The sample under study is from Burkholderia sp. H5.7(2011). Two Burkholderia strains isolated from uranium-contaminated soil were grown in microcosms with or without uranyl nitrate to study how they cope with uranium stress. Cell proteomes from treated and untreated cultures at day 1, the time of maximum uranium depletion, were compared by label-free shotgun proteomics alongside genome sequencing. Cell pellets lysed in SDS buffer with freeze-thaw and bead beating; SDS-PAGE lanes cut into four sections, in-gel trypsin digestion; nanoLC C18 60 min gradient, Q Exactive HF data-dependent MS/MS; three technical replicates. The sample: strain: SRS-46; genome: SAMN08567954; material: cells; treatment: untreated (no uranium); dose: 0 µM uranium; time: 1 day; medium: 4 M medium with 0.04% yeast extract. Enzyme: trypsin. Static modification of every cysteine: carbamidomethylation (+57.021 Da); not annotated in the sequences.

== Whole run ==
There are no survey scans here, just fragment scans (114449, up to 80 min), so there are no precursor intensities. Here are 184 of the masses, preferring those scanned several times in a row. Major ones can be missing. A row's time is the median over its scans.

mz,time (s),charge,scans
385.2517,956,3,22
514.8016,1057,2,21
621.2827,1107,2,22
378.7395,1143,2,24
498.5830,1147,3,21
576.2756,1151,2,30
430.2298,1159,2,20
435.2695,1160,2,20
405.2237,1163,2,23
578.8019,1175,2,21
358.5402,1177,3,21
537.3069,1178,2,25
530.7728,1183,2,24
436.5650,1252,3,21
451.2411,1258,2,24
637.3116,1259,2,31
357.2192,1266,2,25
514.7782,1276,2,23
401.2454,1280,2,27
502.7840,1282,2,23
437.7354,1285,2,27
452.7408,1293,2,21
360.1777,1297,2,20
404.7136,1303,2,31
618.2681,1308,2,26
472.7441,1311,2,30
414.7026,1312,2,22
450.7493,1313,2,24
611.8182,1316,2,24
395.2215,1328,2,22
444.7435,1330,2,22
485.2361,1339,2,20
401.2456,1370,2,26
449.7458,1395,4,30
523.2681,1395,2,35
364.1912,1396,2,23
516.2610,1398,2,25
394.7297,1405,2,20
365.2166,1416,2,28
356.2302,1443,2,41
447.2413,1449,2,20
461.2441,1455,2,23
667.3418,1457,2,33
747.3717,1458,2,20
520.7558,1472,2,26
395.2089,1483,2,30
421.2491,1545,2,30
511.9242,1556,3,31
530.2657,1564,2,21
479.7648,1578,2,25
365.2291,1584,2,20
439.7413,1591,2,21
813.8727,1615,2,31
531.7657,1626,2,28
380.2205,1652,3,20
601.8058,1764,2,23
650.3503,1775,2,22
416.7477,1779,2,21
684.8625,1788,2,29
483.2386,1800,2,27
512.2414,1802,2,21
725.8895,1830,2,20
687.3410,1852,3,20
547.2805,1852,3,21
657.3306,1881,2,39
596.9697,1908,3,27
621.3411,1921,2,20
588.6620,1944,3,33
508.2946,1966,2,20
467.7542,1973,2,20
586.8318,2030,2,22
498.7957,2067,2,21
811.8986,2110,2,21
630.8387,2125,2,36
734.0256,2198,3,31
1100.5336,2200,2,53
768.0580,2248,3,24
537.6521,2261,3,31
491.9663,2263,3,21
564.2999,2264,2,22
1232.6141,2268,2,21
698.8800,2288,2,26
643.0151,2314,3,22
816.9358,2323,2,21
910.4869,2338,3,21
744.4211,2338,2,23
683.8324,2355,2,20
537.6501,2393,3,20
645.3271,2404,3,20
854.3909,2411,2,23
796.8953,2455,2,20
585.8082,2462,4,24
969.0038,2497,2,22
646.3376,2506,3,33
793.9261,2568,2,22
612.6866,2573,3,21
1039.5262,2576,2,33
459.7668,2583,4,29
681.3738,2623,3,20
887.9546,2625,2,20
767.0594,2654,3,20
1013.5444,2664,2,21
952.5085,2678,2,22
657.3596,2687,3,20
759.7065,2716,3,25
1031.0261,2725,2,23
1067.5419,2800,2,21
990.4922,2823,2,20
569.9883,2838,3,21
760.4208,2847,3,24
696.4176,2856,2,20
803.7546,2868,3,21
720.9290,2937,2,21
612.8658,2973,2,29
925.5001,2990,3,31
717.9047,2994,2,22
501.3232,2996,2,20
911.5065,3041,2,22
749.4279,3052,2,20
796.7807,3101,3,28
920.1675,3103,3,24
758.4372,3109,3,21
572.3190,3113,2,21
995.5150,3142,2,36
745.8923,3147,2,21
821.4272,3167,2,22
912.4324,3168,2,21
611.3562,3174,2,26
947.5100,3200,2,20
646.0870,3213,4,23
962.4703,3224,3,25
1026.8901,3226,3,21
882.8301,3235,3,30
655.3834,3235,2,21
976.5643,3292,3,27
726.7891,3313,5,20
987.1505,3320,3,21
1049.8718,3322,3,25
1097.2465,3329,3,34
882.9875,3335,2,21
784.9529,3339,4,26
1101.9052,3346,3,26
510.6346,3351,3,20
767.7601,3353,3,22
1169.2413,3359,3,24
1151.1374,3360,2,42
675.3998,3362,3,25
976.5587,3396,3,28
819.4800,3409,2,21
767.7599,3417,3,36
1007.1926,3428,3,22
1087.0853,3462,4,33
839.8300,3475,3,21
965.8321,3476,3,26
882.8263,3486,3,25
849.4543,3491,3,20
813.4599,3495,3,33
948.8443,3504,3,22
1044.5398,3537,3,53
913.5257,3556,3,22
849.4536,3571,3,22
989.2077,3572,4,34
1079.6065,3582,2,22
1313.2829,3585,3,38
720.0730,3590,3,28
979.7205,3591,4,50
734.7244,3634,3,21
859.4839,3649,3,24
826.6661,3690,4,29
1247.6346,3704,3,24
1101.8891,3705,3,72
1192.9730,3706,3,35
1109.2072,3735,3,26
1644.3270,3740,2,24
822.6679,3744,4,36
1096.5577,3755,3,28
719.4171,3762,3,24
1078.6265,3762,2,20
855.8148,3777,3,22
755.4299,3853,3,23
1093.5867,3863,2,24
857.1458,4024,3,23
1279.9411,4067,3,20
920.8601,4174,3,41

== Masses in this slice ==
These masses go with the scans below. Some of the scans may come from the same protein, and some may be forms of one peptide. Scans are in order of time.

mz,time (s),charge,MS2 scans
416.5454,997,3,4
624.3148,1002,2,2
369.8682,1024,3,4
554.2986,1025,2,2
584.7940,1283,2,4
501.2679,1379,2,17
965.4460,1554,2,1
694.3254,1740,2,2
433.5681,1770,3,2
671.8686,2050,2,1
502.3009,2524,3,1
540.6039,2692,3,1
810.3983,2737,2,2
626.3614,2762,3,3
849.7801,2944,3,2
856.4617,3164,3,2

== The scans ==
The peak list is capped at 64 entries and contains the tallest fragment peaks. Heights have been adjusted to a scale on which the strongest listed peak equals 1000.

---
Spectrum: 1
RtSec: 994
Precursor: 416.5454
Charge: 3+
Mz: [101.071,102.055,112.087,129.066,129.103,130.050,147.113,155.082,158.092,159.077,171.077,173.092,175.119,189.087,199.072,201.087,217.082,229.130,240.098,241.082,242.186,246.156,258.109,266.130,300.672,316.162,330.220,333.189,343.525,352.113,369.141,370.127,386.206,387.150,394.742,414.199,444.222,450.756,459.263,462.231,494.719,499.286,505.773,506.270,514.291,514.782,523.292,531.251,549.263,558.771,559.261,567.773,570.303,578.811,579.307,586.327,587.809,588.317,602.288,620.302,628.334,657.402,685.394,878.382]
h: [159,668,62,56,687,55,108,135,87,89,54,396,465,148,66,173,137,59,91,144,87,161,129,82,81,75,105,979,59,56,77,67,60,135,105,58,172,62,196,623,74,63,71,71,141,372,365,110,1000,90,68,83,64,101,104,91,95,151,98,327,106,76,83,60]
Suggested sequence: LKQEEASESAR
Conf.: 99%
Protein: Energy-dependent translational throttle protein EttA (ettA, A0AB74D8T8, Burkholderia ubonensis)
Peaks accounted for: 549.263 -> y5; 333.189 -> y3; 102.055 -> imm(E); 462.231 -> y4; 175.119 -> y1; 173.092 -> int EA-CO; 620.302 -> y6; 201.087 -> int EA; 444.222 -> y4-H2O; 246.156 -> y2; 101.071 -> imm(Q); 189.087 -> int SE-CO; 217.082 -> int SE; 387.150 -> int QEE; 258.109 -> int QE; 531.251 -> y5-H2O; 628.334 -> b5; 602.288 -> y6-H2O; 240.098 -> int QE-H2O; 558.771 -> y10-H2O++; 159.077 -> int AS; 158.092 -> y1-NH3; 242.186 -> b2; 567.773 -> y10++; 266.130 -> y5-H2O++; 369.141 -> int QEE-H2O; 316.162 -> y3-NH3; 494.719 -> y9-H2O++; 559.261 -> y10-NH3++; 199.072 -> int SE-H2O; 499.286 -> b4; 112.087 -> imm(R-NH3); 878.382 -> y8; 386.206 -> int KQE; 229.130 -> y2-NH3

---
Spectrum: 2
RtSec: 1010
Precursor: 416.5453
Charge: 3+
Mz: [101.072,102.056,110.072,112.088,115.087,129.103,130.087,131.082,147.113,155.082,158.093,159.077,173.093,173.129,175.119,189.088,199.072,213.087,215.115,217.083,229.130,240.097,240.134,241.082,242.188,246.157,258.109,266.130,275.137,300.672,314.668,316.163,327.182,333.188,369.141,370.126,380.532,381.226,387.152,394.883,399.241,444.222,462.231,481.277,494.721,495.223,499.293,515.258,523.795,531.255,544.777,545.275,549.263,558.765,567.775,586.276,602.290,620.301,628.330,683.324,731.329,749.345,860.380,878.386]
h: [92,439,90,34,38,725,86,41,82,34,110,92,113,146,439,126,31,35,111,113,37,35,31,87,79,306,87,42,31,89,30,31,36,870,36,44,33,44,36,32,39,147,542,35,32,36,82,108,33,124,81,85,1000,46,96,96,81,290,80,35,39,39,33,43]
Same precursor as scan 1 and at about the same time. The peaks in common include scan 1's y1, y2, y3, y4, y5, y6, y8 and y10++.
Suggested sequence: LKQEEASESAR
Conf.: 99%
Protein: Energy-dependent translational throttle protein EttA (ettA, A0AB74D8T8, Burkholderia ubonensis)
Peaks accounted for: 549.263 -> y5; 333.188 -> y3; 462.231 -> y4; 175.119 -> y1; 102.056 -> imm(E); 246.157 -> y2; 620.301 -> y6; 444.222 -> y4-H2O; 189.088 -> int SE-CO; 531.255 -> y5-H2O; 217.083 -> int SE; 158.093 -> y1-NH3; 567.775 -> y10++; 101.072 -> imm(Q); 159.077 -> int AS; 258.109 -> int QE; 499.293 -> b4; 602.290 -> y6-H2O; 628.330 -> b5; 242.188 -> b2; 558.765 -> y10-H2O++; 878.386 -> y8; 266.130 -> y5-H2O++; 131.082 -> int AS-CO; 731.329 -> y7-H2O; 749.345 -> y7; 229.130 -> y2-NH3; 369.141 -> int QEE-H2O; 495.223 -> y9-H2O++ M+1; 387.152 -> int QEE; 481.277 -> b4-H2O; 240.097 -> int QE-H2O; 112.088 -> imm(R-NH3); 860.380 -> y8-H2O; 494.721 -> y9-H2O++; 275.137 -> y5++; 316.163 -> y3-NH3; 199.072 -> int SE-H2O; 314.668 -> b5++

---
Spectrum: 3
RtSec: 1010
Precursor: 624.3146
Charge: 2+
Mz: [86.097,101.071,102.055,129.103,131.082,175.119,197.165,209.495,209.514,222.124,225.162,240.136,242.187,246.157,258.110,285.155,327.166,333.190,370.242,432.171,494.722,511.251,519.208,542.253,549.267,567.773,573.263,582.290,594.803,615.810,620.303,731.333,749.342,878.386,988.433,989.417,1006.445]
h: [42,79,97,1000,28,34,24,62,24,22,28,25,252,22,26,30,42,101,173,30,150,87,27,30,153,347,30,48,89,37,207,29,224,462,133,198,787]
The same neutral mass as scan 1, in a different charge state and at about the same time. The peaks in common include scan 1's b2, y1, y2, y3, y5, y6, y8 and y10++.
Suggested sequence: LKQEEASESAR
Conf.: 99%
Protein: Energy-dependent translational throttle protein EttA (ettA, A0AB74D8T8, Burkholderia ubonensis)
Peaks accounted for: 1006.445 -> y9; 878.386 -> y8; 567.773 -> y10++; 242.187 -> b2; 749.342 -> y7; 620.303 -> y6; 989.417 -> y9-NH3; 370.242 -> b3; 549.267 -> y5; 494.722 -> y9-H2O++; 988.433 -> y9-H2O; 333.190 -> y3; 102.055 -> imm(E); 101.071 -> imm(Q); 86.097 -> imm(L/I); 175.119 -> y1; 731.333 -> y7-H2O; 225.162 -> b2-NH3; 258.110 -> int QE; 246.157 -> y2

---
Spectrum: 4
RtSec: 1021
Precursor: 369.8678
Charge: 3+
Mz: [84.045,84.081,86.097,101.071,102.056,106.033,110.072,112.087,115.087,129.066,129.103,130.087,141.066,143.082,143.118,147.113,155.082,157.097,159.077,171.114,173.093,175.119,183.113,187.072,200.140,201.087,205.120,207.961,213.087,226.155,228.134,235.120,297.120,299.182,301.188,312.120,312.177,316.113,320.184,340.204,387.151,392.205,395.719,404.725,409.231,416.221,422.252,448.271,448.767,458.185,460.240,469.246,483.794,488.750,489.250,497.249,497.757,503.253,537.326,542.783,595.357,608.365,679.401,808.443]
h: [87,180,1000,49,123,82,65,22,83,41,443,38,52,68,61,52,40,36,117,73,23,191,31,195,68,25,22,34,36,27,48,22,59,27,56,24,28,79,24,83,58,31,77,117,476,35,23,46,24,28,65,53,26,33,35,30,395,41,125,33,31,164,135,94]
Suggested sequence: LGEEAAKPHR
Conf.: 99%
Protein: Energy-dependent translational throttle protein EttA (ettA, A0AB74D8T8, Burkholderia ubonensis)
Peaks accounted for: 86.097 -> imm(L/I); 409.231 -> y3; 497.757 -> y9++; 187.072 -> int GE; 175.119 -> y1; 84.081 -> imm(K-NH3); 608.365 -> y5; 679.401 -> y6; 537.326 -> y4; 102.056 -> imm(E); 404.725 -> y7++; 159.077 -> int GE-CO; 808.443 -> y7; 84.045 -> imm(E-H2O); 115.087 -> int AA-CO; 340.204 -> y6++; 316.113 -> int GEE; 395.719 -> y7-H2O++; 171.114 -> b2; 143.082 -> int AA; 200.140 -> int AK; 460.240 -> y8-H2O++; 110.072 -> imm(H); 143.118 -> a2; 387.151 -> int GEEA; 469.246 -> y8++; 489.250 -> y9-H2O++ M+1; 488.750 -> y9-H2O++; 392.205 -> y3-NH3; 312.177 -> y2; 226.155 -> int KP; 201.087 -> int EA; 173.093 -> int EA-CO; 112.087 -> imm(R-NH3); 205.120 -> y3++; 235.120 -> int PH

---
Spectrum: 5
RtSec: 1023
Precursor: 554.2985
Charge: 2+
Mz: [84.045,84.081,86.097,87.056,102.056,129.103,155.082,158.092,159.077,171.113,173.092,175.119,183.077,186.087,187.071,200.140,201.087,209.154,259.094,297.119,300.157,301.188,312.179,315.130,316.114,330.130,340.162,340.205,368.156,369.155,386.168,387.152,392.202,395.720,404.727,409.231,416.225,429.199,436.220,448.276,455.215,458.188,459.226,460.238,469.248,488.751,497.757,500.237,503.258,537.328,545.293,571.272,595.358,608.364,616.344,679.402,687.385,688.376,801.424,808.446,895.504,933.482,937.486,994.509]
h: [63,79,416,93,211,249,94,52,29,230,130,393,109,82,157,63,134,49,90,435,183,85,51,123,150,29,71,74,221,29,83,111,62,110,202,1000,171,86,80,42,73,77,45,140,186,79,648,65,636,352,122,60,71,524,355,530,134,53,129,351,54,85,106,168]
Same neutral mass as scan 4, at another charge and at about the same time. Recurring here: that scan's y4, y5, y6, y6++, y7, y7++, y8++ and y9++.
Suggested sequence: LGEEAAKPHR
Conf.: 99%
Protein: Energy-dependent translational throttle protein EttA (ettA, A0AB74D8T8, Burkholderia ubonensis)
Peaks accounted for: 409.231 -> y3; 497.757 -> y9++; 679.402 -> y6; 608.364 -> y5; 86.097 -> imm(L/I); 175.119 -> y1; 537.328 -> y4; 808.446 -> y7; 171.113 -> b2; 102.056 -> imm(E); 404.727 -> y7++; 469.248 -> y8++; 300.157 -> b3; 994.509 -> y9; 187.071 -> int GE; 316.114 -> int GEE; 460.238 -> y8-H2O++; 201.087 -> int EA; 173.092 -> int EA-CO; 545.293 -> prec-H2O++; 387.152 -> int GEEA; 395.720 -> y7-H2O++; 183.077 -> int EA-H2O; 937.486 -> y8; 259.094 -> int EE; 429.199 -> b4; 933.482 -> b9; 84.081 -> imm(K-NH3); 488.751 -> y9-H2O++; 340.205 -> y6++; 500.237 -> b5; 200.140 -> int AK; 84.045 -> imm(E-H2O); 392.202 -> y3-NH3; 571.272 -> b6; 158.092 -> y1-NH3; 312.179 -> y2; 330.130 -> int EEA; 159.077 -> int GE-CO

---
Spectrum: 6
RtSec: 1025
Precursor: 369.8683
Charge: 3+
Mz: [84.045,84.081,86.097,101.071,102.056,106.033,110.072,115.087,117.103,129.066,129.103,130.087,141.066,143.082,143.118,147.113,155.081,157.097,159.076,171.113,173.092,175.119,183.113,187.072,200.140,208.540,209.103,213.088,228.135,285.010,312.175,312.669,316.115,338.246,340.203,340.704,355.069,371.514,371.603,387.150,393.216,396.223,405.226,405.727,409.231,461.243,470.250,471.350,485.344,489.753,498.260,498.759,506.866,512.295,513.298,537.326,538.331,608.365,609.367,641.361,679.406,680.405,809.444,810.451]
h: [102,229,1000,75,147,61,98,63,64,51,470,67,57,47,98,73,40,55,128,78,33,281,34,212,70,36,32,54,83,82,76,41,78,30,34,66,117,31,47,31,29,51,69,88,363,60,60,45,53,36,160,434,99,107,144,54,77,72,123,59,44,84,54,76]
The same neutral mass as scan 5, at another charge and at about the same time. The peaks in common include scan 5's b2, y1, y2, y3, y4, y5, y6 and y6++.
Suggested sequence: LGEEAAKPHR
Conf.: 99%
Protein: Energy-dependent translational throttle protein EttA (ettA, A0AB74D8T8, Burkholderia ubonensis)
Peaks accounted for: 86.097 -> imm(L/I); 409.231 -> y3; 175.119 -> y1; 84.081 -> imm(K-NH3); 102.056 -> imm(E); 84.045 -> imm(E-H2O); 110.072 -> imm(H); 143.118 -> a2; 171.113 -> b2; 316.115 -> int GEE; 312.175 -> y2; 608.365 -> y5; 537.326 -> y4; 679.406 -> y6; 340.203 -> y6++; 387.150 -> int GEEA

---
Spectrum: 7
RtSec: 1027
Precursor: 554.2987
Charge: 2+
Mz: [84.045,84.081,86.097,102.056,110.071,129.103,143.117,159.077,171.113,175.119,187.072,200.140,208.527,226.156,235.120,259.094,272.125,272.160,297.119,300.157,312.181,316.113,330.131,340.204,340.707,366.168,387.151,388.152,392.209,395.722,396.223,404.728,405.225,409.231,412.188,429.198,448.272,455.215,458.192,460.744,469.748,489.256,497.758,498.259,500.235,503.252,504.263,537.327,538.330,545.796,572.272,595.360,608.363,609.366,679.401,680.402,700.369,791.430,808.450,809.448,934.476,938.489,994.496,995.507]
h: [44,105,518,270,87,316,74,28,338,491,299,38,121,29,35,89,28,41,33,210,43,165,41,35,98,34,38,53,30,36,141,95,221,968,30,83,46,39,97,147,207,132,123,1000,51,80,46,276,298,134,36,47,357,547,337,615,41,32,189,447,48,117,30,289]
The same neutral mass as scan 6, in a different charge state and at about the same time. Recurring here: that scan's b2, y1, y2, y3, y4, y5, y6 and y6++.
Suggested sequence: LGEEAAKPHR
Conf.: 99%
Protein: Energy-dependent translational throttle protein EttA (ettA, A0AB74D8T8, Burkholderia ubonensis)
Peaks accounted for: 409.231 -> y3; 86.097 -> imm(L/I); 175.119 -> y1; 608.363 -> y5; 171.113 -> b2; 679.401 -> y6; 187.072 -> int GE; 537.327 -> y4; 102.056 -> imm(E); 300.157 -> b3; 808.450 -> y7; 316.113 -> int GEE; 497.758 -> y9++; 84.081 -> imm(K-NH3); 404.728 -> y7++; 259.094 -> int EE; 110.071 -> imm(H); 429.198 -> b4; 143.117 -> a2; 500.235 -> b5; 84.045 -> imm(E-H2O); 312.181 -> y2; 272.160 -> a3; 330.131 -> int EEA; 387.151 -> int GEEA; 200.140 -> int AK; 395.722 -> y7-H2O++; 235.120 -> int PH; 340.204 -> y6++; 392.209 -> y3-NH3; 226.156 -> int KP; 159.077 -> int GE-CO; 272.125 -> int EAA

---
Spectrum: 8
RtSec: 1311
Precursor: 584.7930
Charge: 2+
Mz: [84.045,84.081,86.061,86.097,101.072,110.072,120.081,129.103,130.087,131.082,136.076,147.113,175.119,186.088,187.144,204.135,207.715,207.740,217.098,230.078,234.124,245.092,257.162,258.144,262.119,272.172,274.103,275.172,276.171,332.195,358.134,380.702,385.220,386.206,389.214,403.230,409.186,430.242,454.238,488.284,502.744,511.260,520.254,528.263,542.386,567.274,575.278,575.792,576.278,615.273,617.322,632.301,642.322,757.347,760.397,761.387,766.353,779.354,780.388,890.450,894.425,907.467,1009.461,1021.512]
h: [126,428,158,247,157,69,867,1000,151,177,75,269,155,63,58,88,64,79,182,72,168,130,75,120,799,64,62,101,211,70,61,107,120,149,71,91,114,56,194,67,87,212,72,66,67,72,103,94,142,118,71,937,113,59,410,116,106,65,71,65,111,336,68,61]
Suggested sequence: FNFKGGDQQK
Conf.: 99%
Protein: Energy-dependent translational throttle protein EttA (ettA, A0AB74D8T8, Burkholderia ubonensis)
Peaks accounted for: 129.103 -> y1-H2O; 632.301 -> y6; 120.081 -> imm(F); 262.119 -> b2; 84.081 -> imm(K-NH3); 760.397 -> y7; 907.467 -> y8; 147.113 -> y1; 511.260 -> y9++; 276.171 -> int FK; 454.238 -> y8++; 234.124 -> a2; 101.072 -> imm(Q); 130.087 -> y1-NH3; 386.206 -> y3-NH3; 576.278 -> prec-NH3++; 245.092 -> b2-NH3; 84.045 -> imm(Q-NH3); 258.144 -> y2-NH3; 385.220 -> y3-H2O; 615.273 -> y6-NH3; 409.186 -> b3; 380.702 -> y7++; 766.353 -> b7; 575.278 -> y5; 275.172 -> y2; 575.792 -> prec-H2O++; 403.230 -> y3; 502.744 -> y9-NH3++; 257.162 -> y2-H2O; 230.078 -> int GGD; 520.254 -> b4-NH3; 358.134 -> int GGDQ; 1021.512 -> y9

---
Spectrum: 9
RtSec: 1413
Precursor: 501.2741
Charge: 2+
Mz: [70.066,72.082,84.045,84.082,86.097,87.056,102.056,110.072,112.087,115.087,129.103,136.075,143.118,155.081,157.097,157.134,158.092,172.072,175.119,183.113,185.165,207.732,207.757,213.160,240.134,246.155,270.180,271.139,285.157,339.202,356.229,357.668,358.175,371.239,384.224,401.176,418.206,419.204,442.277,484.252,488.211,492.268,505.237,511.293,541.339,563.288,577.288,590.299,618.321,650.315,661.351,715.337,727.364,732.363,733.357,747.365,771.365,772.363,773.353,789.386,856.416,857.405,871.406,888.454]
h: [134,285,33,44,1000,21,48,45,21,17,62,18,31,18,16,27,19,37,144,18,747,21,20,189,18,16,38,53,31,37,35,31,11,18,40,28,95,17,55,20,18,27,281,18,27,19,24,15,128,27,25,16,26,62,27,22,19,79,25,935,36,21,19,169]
Suggested sequence: IVGNLSGGER
Conf.: 99%
Protein: Energy-dependent translational throttle protein EttA (ettA, A0AB74D8T8, Burkholderia ubonensis)
Peaks accounted for: 86.097 -> imm(L/I); 789.386 -> y8; 185.165 -> a2; 72.082 -> imm(V); 505.237 -> y5; 213.160 -> b2; 888.454 -> y9; 175.119 -> y1; 618.321 -> y6; 418.206 -> y4; 772.363 -> y8-NH3; 732.363 -> y7; 129.103 -> int VG-CO; 271.139 -> int VGN; 102.056 -> imm(E); 384.224 -> b4; 270.180 -> b3; 172.072 -> int GN; 356.229 -> a4; 84.045 -> imm(E-H2O); 285.157 -> int GNL; 401.176 -> y4-NH3; 492.268 -> prec-H2O++; 112.087 -> imm(R-NH3); 87.056 -> imm(N); 158.092 -> y1-NH3; 488.211 -> y5-NH3; 715.337 -> y7-NH3; 157.097 -> int VG; 358.175 -> y7-NH3++

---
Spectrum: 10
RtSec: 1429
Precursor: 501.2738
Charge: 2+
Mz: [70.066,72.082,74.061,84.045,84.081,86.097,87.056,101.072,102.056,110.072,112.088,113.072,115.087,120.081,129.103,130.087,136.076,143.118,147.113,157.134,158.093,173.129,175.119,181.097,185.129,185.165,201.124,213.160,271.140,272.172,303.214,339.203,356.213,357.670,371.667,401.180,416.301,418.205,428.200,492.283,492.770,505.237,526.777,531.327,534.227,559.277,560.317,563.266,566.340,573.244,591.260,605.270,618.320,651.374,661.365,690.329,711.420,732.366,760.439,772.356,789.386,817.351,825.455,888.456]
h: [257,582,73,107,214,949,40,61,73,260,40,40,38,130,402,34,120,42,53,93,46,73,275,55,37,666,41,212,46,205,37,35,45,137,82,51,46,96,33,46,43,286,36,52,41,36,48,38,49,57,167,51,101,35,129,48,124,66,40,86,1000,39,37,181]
The same precursor as scan 9 and at about the same time. Recurring here: that scan's b2, y1, y4, y5, y6, y7, y8 and y9.
Suggested sequence: IVGNLSGGER
Conf.: 99%
Protein: Energy-dependent translational throttle protein EttA (ettA, A0AB74D8T8, Burkholderia ubonensis)
Peaks accounted for: 789.386 -> y8; 86.097 -> imm(L/I); 185.165 -> a2; 72.082 -> imm(V); 505.237 -> y5; 175.119 -> y1; 213.160 -> b2; 888.456 -> y9; 84.045 -> imm(E-H2O); 618.320 -> y6; 418.205 -> y4; 772.356 -> y8-NH3; 102.056 -> imm(E); 173.129 -> int LS-CO; 732.366 -> y7; 401.180 -> y4-NH3; 158.093 -> y1-NH3; 271.140 -> int VGN; 201.124 -> int LS; 112.088 -> imm(R-NH3); 87.056 -> imm(N)

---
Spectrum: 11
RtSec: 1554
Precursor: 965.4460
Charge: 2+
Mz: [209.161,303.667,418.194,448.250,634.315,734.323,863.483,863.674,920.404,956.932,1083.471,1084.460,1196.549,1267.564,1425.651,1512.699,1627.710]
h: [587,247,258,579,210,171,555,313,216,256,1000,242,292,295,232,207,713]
Suggested sequence: unassigned

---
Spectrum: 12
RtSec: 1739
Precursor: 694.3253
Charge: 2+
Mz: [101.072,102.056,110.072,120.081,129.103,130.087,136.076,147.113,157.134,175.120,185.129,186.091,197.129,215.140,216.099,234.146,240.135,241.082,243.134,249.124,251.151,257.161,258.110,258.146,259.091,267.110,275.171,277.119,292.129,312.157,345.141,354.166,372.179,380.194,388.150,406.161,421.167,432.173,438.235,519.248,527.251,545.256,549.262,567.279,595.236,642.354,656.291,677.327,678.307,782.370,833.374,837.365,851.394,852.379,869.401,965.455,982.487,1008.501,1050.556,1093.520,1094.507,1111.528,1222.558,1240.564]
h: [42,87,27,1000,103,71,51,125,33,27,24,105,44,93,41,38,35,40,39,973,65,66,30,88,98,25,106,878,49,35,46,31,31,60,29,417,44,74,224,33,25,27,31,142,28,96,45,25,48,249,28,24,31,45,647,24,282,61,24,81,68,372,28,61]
Suggested sequence: FEELSSQEYQK
Conf.: 99%
Protein: Energy-dependent translational throttle protein EttA (ettA, A0AB74D8T8, Burkholderia ubonensis)
Peaks accounted for: 120.081 -> imm(F); 249.124 -> a2; 277.119 -> b2; 869.401 -> y7; 406.161 -> b3; 1111.528 -> y9; 982.487 -> y8; 782.370 -> y6; 438.235 -> y3; 567.279 -> y4; 147.113 -> y1; 275.171 -> y2; 129.103 -> y1-H2O; 259.091 -> int EE; 215.140 -> int EL-CO; 258.146 -> y2-NH3; 102.056 -> imm(E); 1093.520 -> y9-H2O; 432.173 -> int SSQE; 130.087 -> y1-NH3; 1094.507 -> y9-NH3; 257.161 -> y2-H2O; 1240.564 -> y10; 136.076 -> imm(Y); 292.129 -> int YQ; 678.307 -> y5-NH3; 345.141 -> int SQE; 852.379 -> y7-NH3; 101.072 -> imm(Q); 216.099 -> int SQ; 241.082 -> int EE-H2O; 243.134 -> int EL; 519.248 -> b4; 354.166 -> int EEL-H2O; 851.394 -> y7-H2O; 372.179 -> int EEL; 549.262 -> y4-H2O; 258.110 -> int QE; 388.150 -> b3-H2O; 1222.558 -> y10-H2O; 677.327 -> y5-H2O; 965.455 -> y8-NH3

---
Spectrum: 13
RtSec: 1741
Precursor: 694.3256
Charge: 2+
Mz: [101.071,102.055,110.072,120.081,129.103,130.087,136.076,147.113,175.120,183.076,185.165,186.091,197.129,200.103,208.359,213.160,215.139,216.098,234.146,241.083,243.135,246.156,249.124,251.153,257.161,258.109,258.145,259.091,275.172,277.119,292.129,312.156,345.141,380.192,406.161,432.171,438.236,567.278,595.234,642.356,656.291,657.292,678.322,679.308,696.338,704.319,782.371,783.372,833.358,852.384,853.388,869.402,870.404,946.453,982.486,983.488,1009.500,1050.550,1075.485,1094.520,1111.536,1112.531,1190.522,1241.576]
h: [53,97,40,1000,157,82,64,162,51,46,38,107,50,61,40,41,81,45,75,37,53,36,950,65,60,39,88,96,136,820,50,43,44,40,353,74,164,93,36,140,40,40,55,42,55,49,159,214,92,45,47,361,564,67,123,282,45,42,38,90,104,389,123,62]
Same precursor as scan 12 and at about the same time. Recurring here: that scan's y1, y2, y3, y4, y6, y7, y8 and y9.
Suggested sequence: FEELSSQEYQK
Conf.: 99%
Protein: Energy-dependent translational throttle protein EttA (ettA, A0AB74D8T8, Burkholderia ubonensis)
Peaks accounted for: 120.081 -> imm(F); 249.124 -> a2; 277.119 -> b2; 869.402 -> y7; 406.161 -> b3; 438.236 -> y3; 147.113 -> y1; 782.371 -> y6; 129.103 -> y1-H2O; 275.172 -> y2; 982.486 -> y8; 1111.536 -> y9; 102.055 -> imm(E); 259.091 -> int EE; 567.278 -> y4; 258.145 -> y2-NH3; 130.087 -> y1-NH3; 215.139 -> int EL-CO; 432.171 -> int SSQE; 136.076 -> imm(Y); 257.161 -> y2-H2O; 243.135 -> int EL; 101.071 -> imm(Q); 292.129 -> int YQ; 216.098 -> int SQ; 345.141 -> int SQE; 258.109 -> int QE; 241.083 -> int EE-H2O

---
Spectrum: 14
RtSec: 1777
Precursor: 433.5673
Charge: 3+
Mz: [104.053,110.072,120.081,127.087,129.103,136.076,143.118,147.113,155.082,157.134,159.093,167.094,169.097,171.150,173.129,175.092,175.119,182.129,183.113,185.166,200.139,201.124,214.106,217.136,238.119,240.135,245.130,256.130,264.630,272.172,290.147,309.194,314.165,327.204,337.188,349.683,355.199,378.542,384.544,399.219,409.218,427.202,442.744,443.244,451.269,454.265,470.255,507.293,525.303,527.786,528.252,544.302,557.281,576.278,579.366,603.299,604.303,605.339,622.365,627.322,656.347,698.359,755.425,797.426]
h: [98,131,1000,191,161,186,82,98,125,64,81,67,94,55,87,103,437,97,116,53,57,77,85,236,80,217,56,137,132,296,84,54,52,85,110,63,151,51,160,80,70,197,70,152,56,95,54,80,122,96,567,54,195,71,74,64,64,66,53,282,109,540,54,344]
Suggested sequence: FPGTVVAVTHDR
Conf.: 99%
Protein: Energy-dependent translational throttle protein EttA (ettA, A0AB74D8T8, Burkholderia ubonensis)
Peaks accounted for: 120.081 -> imm(F); 528.252 -> y4; 698.359 -> y6; 175.119 -> y1; 797.426 -> y7; 627.322 -> y5; 217.136 -> a2; 427.202 -> y3; 127.087 -> int PG-CO; 384.544 -> y11+++; 355.199 -> int PGTV; 256.130 -> int PGT; 264.630 -> y4++; 110.072 -> imm(H); 155.082 -> int PG; 525.303 -> int PGTVVA; 183.113 -> int TV-H2O; 527.786 -> y10++; 454.265 -> int PGTVV; 173.129 -> int TV-CO; 214.106 -> y3++; 290.147 -> y2; 399.219 -> y7++; 238.119 -> int PGT-H2O; 201.124 -> int TV; 409.218 -> int AVTH; 349.683 -> y6++; 245.130 -> b2; 314.165 -> y5++

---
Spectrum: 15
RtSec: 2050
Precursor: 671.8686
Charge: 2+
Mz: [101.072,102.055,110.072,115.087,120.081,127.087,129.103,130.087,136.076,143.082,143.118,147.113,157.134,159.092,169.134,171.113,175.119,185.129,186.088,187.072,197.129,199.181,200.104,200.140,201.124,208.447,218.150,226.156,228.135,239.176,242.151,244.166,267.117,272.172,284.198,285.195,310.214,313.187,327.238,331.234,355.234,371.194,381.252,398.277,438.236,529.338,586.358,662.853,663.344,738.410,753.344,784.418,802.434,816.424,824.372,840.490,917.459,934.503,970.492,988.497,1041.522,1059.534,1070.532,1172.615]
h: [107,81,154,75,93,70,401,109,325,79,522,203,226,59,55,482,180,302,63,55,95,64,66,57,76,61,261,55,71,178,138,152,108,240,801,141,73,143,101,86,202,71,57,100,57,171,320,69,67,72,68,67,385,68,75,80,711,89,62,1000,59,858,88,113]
Suggested sequence: GLLAADESGPTIAK
Conf.: 99%
Protein: Probable fructose-bisphosphate aldolase class 1 (WT26_32075, A0A1B4Q2J7, Burkholderia cepacia)
Peaks accounted for: 988.497 -> y10; 1059.534 -> y11; 284.198 -> b3; 917.459 -> y9; 143.118 -> a2; 171.113 -> b2; 129.103 -> y1-H2O; 802.434 -> y8; 586.358 -> y6; 185.129 -> int LA; 218.150 -> y2; 157.134 -> int LA-CO; 147.113 -> y1; 355.234 -> b4; 529.338 -> y5; 1172.615 -> y12; 130.087 -> y1-NH3; 327.238 -> a4; 331.234 -> y3; 102.055 -> imm(E); 143.082 -> int AA; 201.124 -> y2-NH3; 115.087 -> int AA-CO; 371.194 -> int LAAD; 784.418 -> y8-H2O; 970.492 -> y10-H2O; 1041.522 -> y11-H2O; 200.140 -> y2-H2O; 187.072 -> int AD

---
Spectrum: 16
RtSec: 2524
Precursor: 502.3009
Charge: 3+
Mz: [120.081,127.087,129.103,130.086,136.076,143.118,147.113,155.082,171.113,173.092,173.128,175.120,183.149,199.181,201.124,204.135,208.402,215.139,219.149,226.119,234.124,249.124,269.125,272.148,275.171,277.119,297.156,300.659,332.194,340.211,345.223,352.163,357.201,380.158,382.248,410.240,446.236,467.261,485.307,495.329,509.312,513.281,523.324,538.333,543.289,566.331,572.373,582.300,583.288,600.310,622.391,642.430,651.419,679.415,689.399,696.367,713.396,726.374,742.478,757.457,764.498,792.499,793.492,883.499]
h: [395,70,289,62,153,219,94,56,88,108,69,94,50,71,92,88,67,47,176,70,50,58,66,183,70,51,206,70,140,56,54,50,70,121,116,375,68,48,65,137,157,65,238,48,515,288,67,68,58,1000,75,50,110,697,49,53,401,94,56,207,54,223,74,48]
Suggested sequence: IPAGAIVGIIGPNGAGK
Conf.: 99%
Protein: Energy-dependent translational throttle protein EttA (ettA, A0AB74D8T8, Burkholderia ubonensis)
Peaks accounted for: 600.310 -> y7; 679.415 -> b8; 543.289 -> y6; 713.396 -> y8; 410.240 -> b5; 129.103 -> y1-H2O; 523.324 -> b6; 792.499 -> b9; 143.118 -> int GI-CO; 297.156 -> int PAGA; 272.148 -> y6++; 509.312 -> int PAGAIV; 332.194 -> y4; 495.329 -> a6; 382.248 -> a5; 651.419 -> a8; 147.113 -> y1; 204.135 -> y2; 171.113 -> int GI; 622.391 -> b7; 357.201 -> y8++; 275.171 -> y3; 127.087 -> int GP-CO; 226.119 -> int PAG; 300.659 -> y7++; 446.236 -> y5; 269.125 -> int GPN; 130.086 -> y1-NH3; 583.288 -> y7-NH3; 155.082 -> int GP; 764.498 -> a9; 696.367 -> y8-NH3; 183.149 -> a2; 883.499 -> y10

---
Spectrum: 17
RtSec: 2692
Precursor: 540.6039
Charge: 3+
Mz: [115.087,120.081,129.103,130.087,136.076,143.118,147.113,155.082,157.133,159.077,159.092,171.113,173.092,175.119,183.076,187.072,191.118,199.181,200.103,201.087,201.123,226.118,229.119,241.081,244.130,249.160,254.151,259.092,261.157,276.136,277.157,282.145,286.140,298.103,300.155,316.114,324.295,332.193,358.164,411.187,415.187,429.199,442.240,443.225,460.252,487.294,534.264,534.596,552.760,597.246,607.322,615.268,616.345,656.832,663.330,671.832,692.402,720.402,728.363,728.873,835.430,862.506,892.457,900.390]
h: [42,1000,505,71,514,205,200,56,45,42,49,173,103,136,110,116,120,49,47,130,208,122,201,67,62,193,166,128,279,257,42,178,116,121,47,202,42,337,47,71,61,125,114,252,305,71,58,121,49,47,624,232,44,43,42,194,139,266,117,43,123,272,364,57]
Suggested sequence: EAVEEGLGDLFQANK
Conf.: 99%
Protein: Energy-dependent translational throttle protein EttA (ettA, A0AB74D8T8, Burkholderia ubonensis)
Peaks accounted for: 120.081 -> imm(F); 607.322 -> y5; 129.103 -> y1-H2O; 892.457 -> y8; 332.193 -> y3; 460.252 -> y4; 261.157 -> y2; 720.402 -> y6; 276.136 -> int FQ; 443.225 -> y4-NH3; 615.268 -> b6; 201.123 -> int VE-CO; 143.118 -> int AV-CO; 316.114 -> int EEG; 229.119 -> int VE; 147.113 -> y1; 282.145 -> b3-H2O; 171.113 -> int AV; 201.087 -> b2; 259.092 -> int EE; 429.199 -> b4; 835.430 -> y7; 534.596 -> prec-H2O+++; 298.103 -> int EEG-H2O; 187.072 -> int EG; 286.140 -> int LGD; 442.240 -> y4-H2O; 183.076 -> b2-H2O; 173.092 -> a2; 130.087 -> y1-NH3; 411.187 -> b4-H2O; 241.081 -> int EE-H2O; 244.130 -> y2-NH3; 900.390 -> b9; 597.246 -> b6-H2O; 300.155 -> b3; 358.164 -> int VEE; 200.103 -> int QA; 159.077 -> int EG-CO

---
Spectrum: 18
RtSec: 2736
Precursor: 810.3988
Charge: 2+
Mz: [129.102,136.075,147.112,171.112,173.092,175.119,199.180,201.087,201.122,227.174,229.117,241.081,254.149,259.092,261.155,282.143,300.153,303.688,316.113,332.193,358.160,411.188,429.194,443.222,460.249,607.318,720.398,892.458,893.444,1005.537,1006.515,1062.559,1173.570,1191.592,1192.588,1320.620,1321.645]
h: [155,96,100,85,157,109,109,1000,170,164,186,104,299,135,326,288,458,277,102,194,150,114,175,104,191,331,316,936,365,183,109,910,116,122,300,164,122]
Same neutral mass as scan 17, in a different charge state. The peaks in common include scan 17's b4, y1, y2, y3, y4, y5, y6 and y8.
Suggested sequence: EAVEEGLGDLFQANK
Conf.: 99%
Protein: Energy-dependent translational throttle protein EttA (ettA, A0AB74D8T8, Burkholderia ubonensis)
Peaks accounted for: 201.087 -> b2; 892.458 -> y8; 1062.559 -> y10; 300.153 -> b3; 607.318 -> y5; 261.155 -> y2; 720.398 -> y6; 282.143 -> b3-H2O; 332.193 -> y3; 460.249 -> y4; 229.117 -> int VE; 1005.537 -> y9; 429.194 -> b4; 201.122 -> int VE-CO; 1320.620 -> y12; 173.092 -> a2; 129.102 -> y1-H2O; 358.160 -> int VEE; 259.092 -> int EE; 1191.592 -> y11; 1173.570 -> y11-H2O; 411.188 -> b4-H2O; 241.081 -> int EE-H2O; 443.222 -> y4-NH3; 316.113 -> int EEG; 147.112 -> y1; 171.112 -> int AV

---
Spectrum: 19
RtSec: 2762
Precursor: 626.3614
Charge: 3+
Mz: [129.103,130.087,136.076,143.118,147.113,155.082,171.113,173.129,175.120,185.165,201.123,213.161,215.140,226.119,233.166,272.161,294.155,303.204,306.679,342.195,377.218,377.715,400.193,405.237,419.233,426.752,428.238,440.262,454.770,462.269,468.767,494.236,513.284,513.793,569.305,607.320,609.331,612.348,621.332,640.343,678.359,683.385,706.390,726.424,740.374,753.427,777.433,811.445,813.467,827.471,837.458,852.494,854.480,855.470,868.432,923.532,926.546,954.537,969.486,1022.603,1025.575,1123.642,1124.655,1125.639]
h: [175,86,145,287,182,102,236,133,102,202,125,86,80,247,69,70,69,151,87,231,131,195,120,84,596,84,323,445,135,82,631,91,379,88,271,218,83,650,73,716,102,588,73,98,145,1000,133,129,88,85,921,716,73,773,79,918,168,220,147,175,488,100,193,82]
Suggested sequence: no peptide assigned

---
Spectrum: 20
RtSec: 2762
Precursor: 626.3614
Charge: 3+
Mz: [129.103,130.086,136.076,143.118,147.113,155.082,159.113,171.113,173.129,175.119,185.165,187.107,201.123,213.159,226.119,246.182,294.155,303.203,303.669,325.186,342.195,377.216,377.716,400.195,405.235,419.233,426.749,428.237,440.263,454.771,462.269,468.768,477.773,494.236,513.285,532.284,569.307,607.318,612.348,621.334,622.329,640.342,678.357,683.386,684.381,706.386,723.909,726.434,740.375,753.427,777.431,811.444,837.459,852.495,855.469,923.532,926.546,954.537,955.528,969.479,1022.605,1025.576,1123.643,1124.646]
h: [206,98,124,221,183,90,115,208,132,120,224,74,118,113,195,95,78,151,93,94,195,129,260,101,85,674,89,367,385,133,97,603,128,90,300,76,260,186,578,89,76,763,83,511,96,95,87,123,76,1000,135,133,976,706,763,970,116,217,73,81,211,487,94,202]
Suggested sequence: unidentified

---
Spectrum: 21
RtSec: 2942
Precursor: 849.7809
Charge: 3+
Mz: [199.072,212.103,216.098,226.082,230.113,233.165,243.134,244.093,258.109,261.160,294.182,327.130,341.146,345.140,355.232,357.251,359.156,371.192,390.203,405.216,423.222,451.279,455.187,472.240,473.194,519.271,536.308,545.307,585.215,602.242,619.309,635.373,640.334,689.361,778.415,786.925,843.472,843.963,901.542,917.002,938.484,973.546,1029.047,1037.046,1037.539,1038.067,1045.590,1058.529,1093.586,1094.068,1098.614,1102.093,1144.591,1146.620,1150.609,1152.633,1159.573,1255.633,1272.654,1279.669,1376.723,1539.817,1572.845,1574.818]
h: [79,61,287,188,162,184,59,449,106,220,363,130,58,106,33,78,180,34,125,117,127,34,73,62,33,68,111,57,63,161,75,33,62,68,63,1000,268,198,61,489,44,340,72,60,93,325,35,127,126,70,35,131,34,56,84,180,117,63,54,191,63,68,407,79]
Suggested sequence: NETQEIFIPVGDRLGNEVIEFK
Conf.: 99%
Protein: Energy-dependent translational throttle protein EttA (ettA, A0AB74D8T8, Burkholderia ubonensis)
Peaks accounted for: 786.925 -> y14++; 917.002 -> y16++; 244.093 -> b2; 1572.845 -> y14; 294.182 -> y2; 973.546 -> y17++; 1038.067 -> y18++; 216.098 -> a2; 843.472 -> y15++; 261.160 -> int IF; 226.082 -> b2-H2O; 233.165 -> int IF-CO; 1152.633 -> y20++; 359.156 -> int ETQ; 230.113 -> int TQ; 602.242 -> b5; 1102.093 -> y19++; 327.130 -> b3-H2O; 423.222 -> y3; 1093.586 -> y19-NH3++; 390.203 -> int EIF; 405.216 -> y3-H2O; 536.308 -> y4; 345.140 -> b3; 258.109 -> int QE; 455.187 -> b4-H2O; 1029.047 -> y18-H2O++; 778.415 -> y14-NH3++; 585.215 -> b5-NH3; 1376.723 -> y12; 472.240 -> int TQEI; 212.103 -> int TQ-H2O; 243.134 -> int EI; 341.146 -> int ETQ-H2O; 371.192 -> int QEI; 473.194 -> b4; 635.373 -> y5

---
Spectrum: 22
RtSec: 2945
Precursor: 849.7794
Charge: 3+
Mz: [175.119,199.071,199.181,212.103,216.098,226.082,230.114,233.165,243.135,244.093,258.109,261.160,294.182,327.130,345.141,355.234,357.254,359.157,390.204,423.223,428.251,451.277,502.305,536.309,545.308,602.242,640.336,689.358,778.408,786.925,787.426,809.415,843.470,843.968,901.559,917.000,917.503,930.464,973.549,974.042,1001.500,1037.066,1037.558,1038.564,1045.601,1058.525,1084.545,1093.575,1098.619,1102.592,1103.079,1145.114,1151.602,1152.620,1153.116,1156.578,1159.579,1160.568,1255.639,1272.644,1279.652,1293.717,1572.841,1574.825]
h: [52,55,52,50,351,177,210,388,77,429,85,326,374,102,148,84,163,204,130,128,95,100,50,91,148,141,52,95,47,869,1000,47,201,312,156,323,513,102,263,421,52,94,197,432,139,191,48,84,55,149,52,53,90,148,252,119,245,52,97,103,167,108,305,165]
Same precursor as scan 21 and at about the same time. Shared peaks include scan 21's y3, y4, y14, y14++, y15++, y16++, y17++ and y20++.
Suggested sequence: NETQEIFIPVGDRLGNEVIEFK
Conf.: 90%
Protein: Energy-dependent translational throttle protein EttA (ettA, A0AB74D8T8, Burkholderia ubonensis)
Peaks accounted for: 787.426 -> y14++ M+1; 786.925 -> y14++; 917.503 -> y16++ M+1; 244.093 -> b2; 974.042 -> y17++ M+1; 294.182 -> y2; 216.098 -> a2; 917.000 -> y16++; 843.968 -> y15++ M+1; 1572.841 -> y14; 973.549 -> y17++; 1153.116 -> y20++ M+1; 359.157 -> int ETQ; 843.470 -> y15++; 226.082 -> b2-H2O; 345.141 -> b3; 1152.620 -> y20++; 602.242 -> b5; 390.204 -> int EIF; 423.223 -> y3; 327.130 -> b3-H2O; 536.309 -> y4; 1093.575 -> y19-NH3++; 778.408 -> y14-NH3++

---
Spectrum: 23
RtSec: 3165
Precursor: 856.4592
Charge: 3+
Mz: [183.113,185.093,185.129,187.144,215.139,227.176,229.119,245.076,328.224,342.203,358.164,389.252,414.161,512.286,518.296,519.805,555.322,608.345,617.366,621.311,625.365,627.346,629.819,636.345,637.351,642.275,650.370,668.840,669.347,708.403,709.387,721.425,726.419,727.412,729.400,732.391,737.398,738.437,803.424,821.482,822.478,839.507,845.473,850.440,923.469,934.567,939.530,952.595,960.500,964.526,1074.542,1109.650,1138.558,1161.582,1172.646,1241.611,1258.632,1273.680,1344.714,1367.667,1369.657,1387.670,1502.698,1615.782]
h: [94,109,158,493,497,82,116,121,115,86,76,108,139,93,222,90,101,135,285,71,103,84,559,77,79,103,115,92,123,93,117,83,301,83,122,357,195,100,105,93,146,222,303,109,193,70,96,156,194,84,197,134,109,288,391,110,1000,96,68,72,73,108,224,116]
Suggested sequence: TLIAGGNVLLLDEPSNDLDVETLR
Conf.: 99%
Protein: Energy-dependent translational throttle protein EttA (ettA, A0AB74D8T8, Burkholderia ubonensis)
Peaks accounted for: 1258.632 -> y11; 629.819 -> y11++; 215.139 -> b2; 187.144 -> a2; 732.391 -> y6; 845.473 -> y7; 726.419 -> b8; 1161.582 -> y10; 617.366 -> y5; 1502.698 -> y13; 839.507 -> b9; 518.296 -> y4; 1074.542 -> y9; 960.500 -> y8; 185.129 -> int IA; 952.595 -> b10; 822.478 -> b9-NH3; 414.161 -> int PSND; 245.076 -> int DE; 709.387 -> b8-NH3; 1615.782 -> y14; 229.119 -> int LD; 328.224 -> b3; 1241.611 -> y11-NH3; 185.093 -> int PS; 1387.670 -> y12; 389.252 -> y3; 642.275 -> int PSNDLD; 708.403 -> b8-H2O; 821.482 -> b9-H2O; 342.203 -> int LLD; 627.346 -> b7; 227.176 -> int LI; 358.164 -> int LDE; 1369.657 -> y12-H2O; 621.311 -> y11-NH3++; 934.567 -> b10-H2O

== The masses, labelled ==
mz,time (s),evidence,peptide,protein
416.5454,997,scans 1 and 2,LKQEEASESAR,ettA
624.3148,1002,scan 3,LKQEEASESAR,ettA
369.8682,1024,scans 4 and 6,LGEEAAKPHR,ettA
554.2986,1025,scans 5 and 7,LGEEAAKPHR,ettA
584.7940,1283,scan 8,FNFKGGDQQK,ettA
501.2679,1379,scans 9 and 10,IVGNLSGGER,ettA
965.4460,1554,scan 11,unknown,-
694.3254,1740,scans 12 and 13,FEELSSQEYQK,ettA
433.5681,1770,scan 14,FPGTVVAVTHDR,ettA
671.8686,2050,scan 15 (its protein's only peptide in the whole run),GLLAADESGPTIAK,Probable fructose-bisphosphate aldolase class 1 (A0A1B4Q2J7) (rests on one peptide)
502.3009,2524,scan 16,IPAGAIVGIIGPNGAGK,ettA
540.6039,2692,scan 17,EAVEEGLGDLFQANK,ettA
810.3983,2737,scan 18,EAVEEGLGDLFQANK,ettA
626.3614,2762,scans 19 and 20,unknown,-
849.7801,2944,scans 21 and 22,NETQEIFIPVGDRLGNEVIEFK,ettA
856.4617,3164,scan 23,TLIAGGNVLLLDEPSNDLDVETLR,ettA

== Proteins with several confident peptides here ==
- Scans 1, 2, 3, 4, 5, 6, 7, 8, 9, 10, 12, 13, 14, 16, 17, 18, 21, 22 and 23: 10 peptides of Energy-dependent translational throttle protein EttA (ettA, A0AB74D8T8, Burkholderia ubonensis). These scans cover residues 88-102, 208-219, 255-265, 294-304, 306-327, 346-362, 431-450, 458-481 and 538-547 of its 555 residues.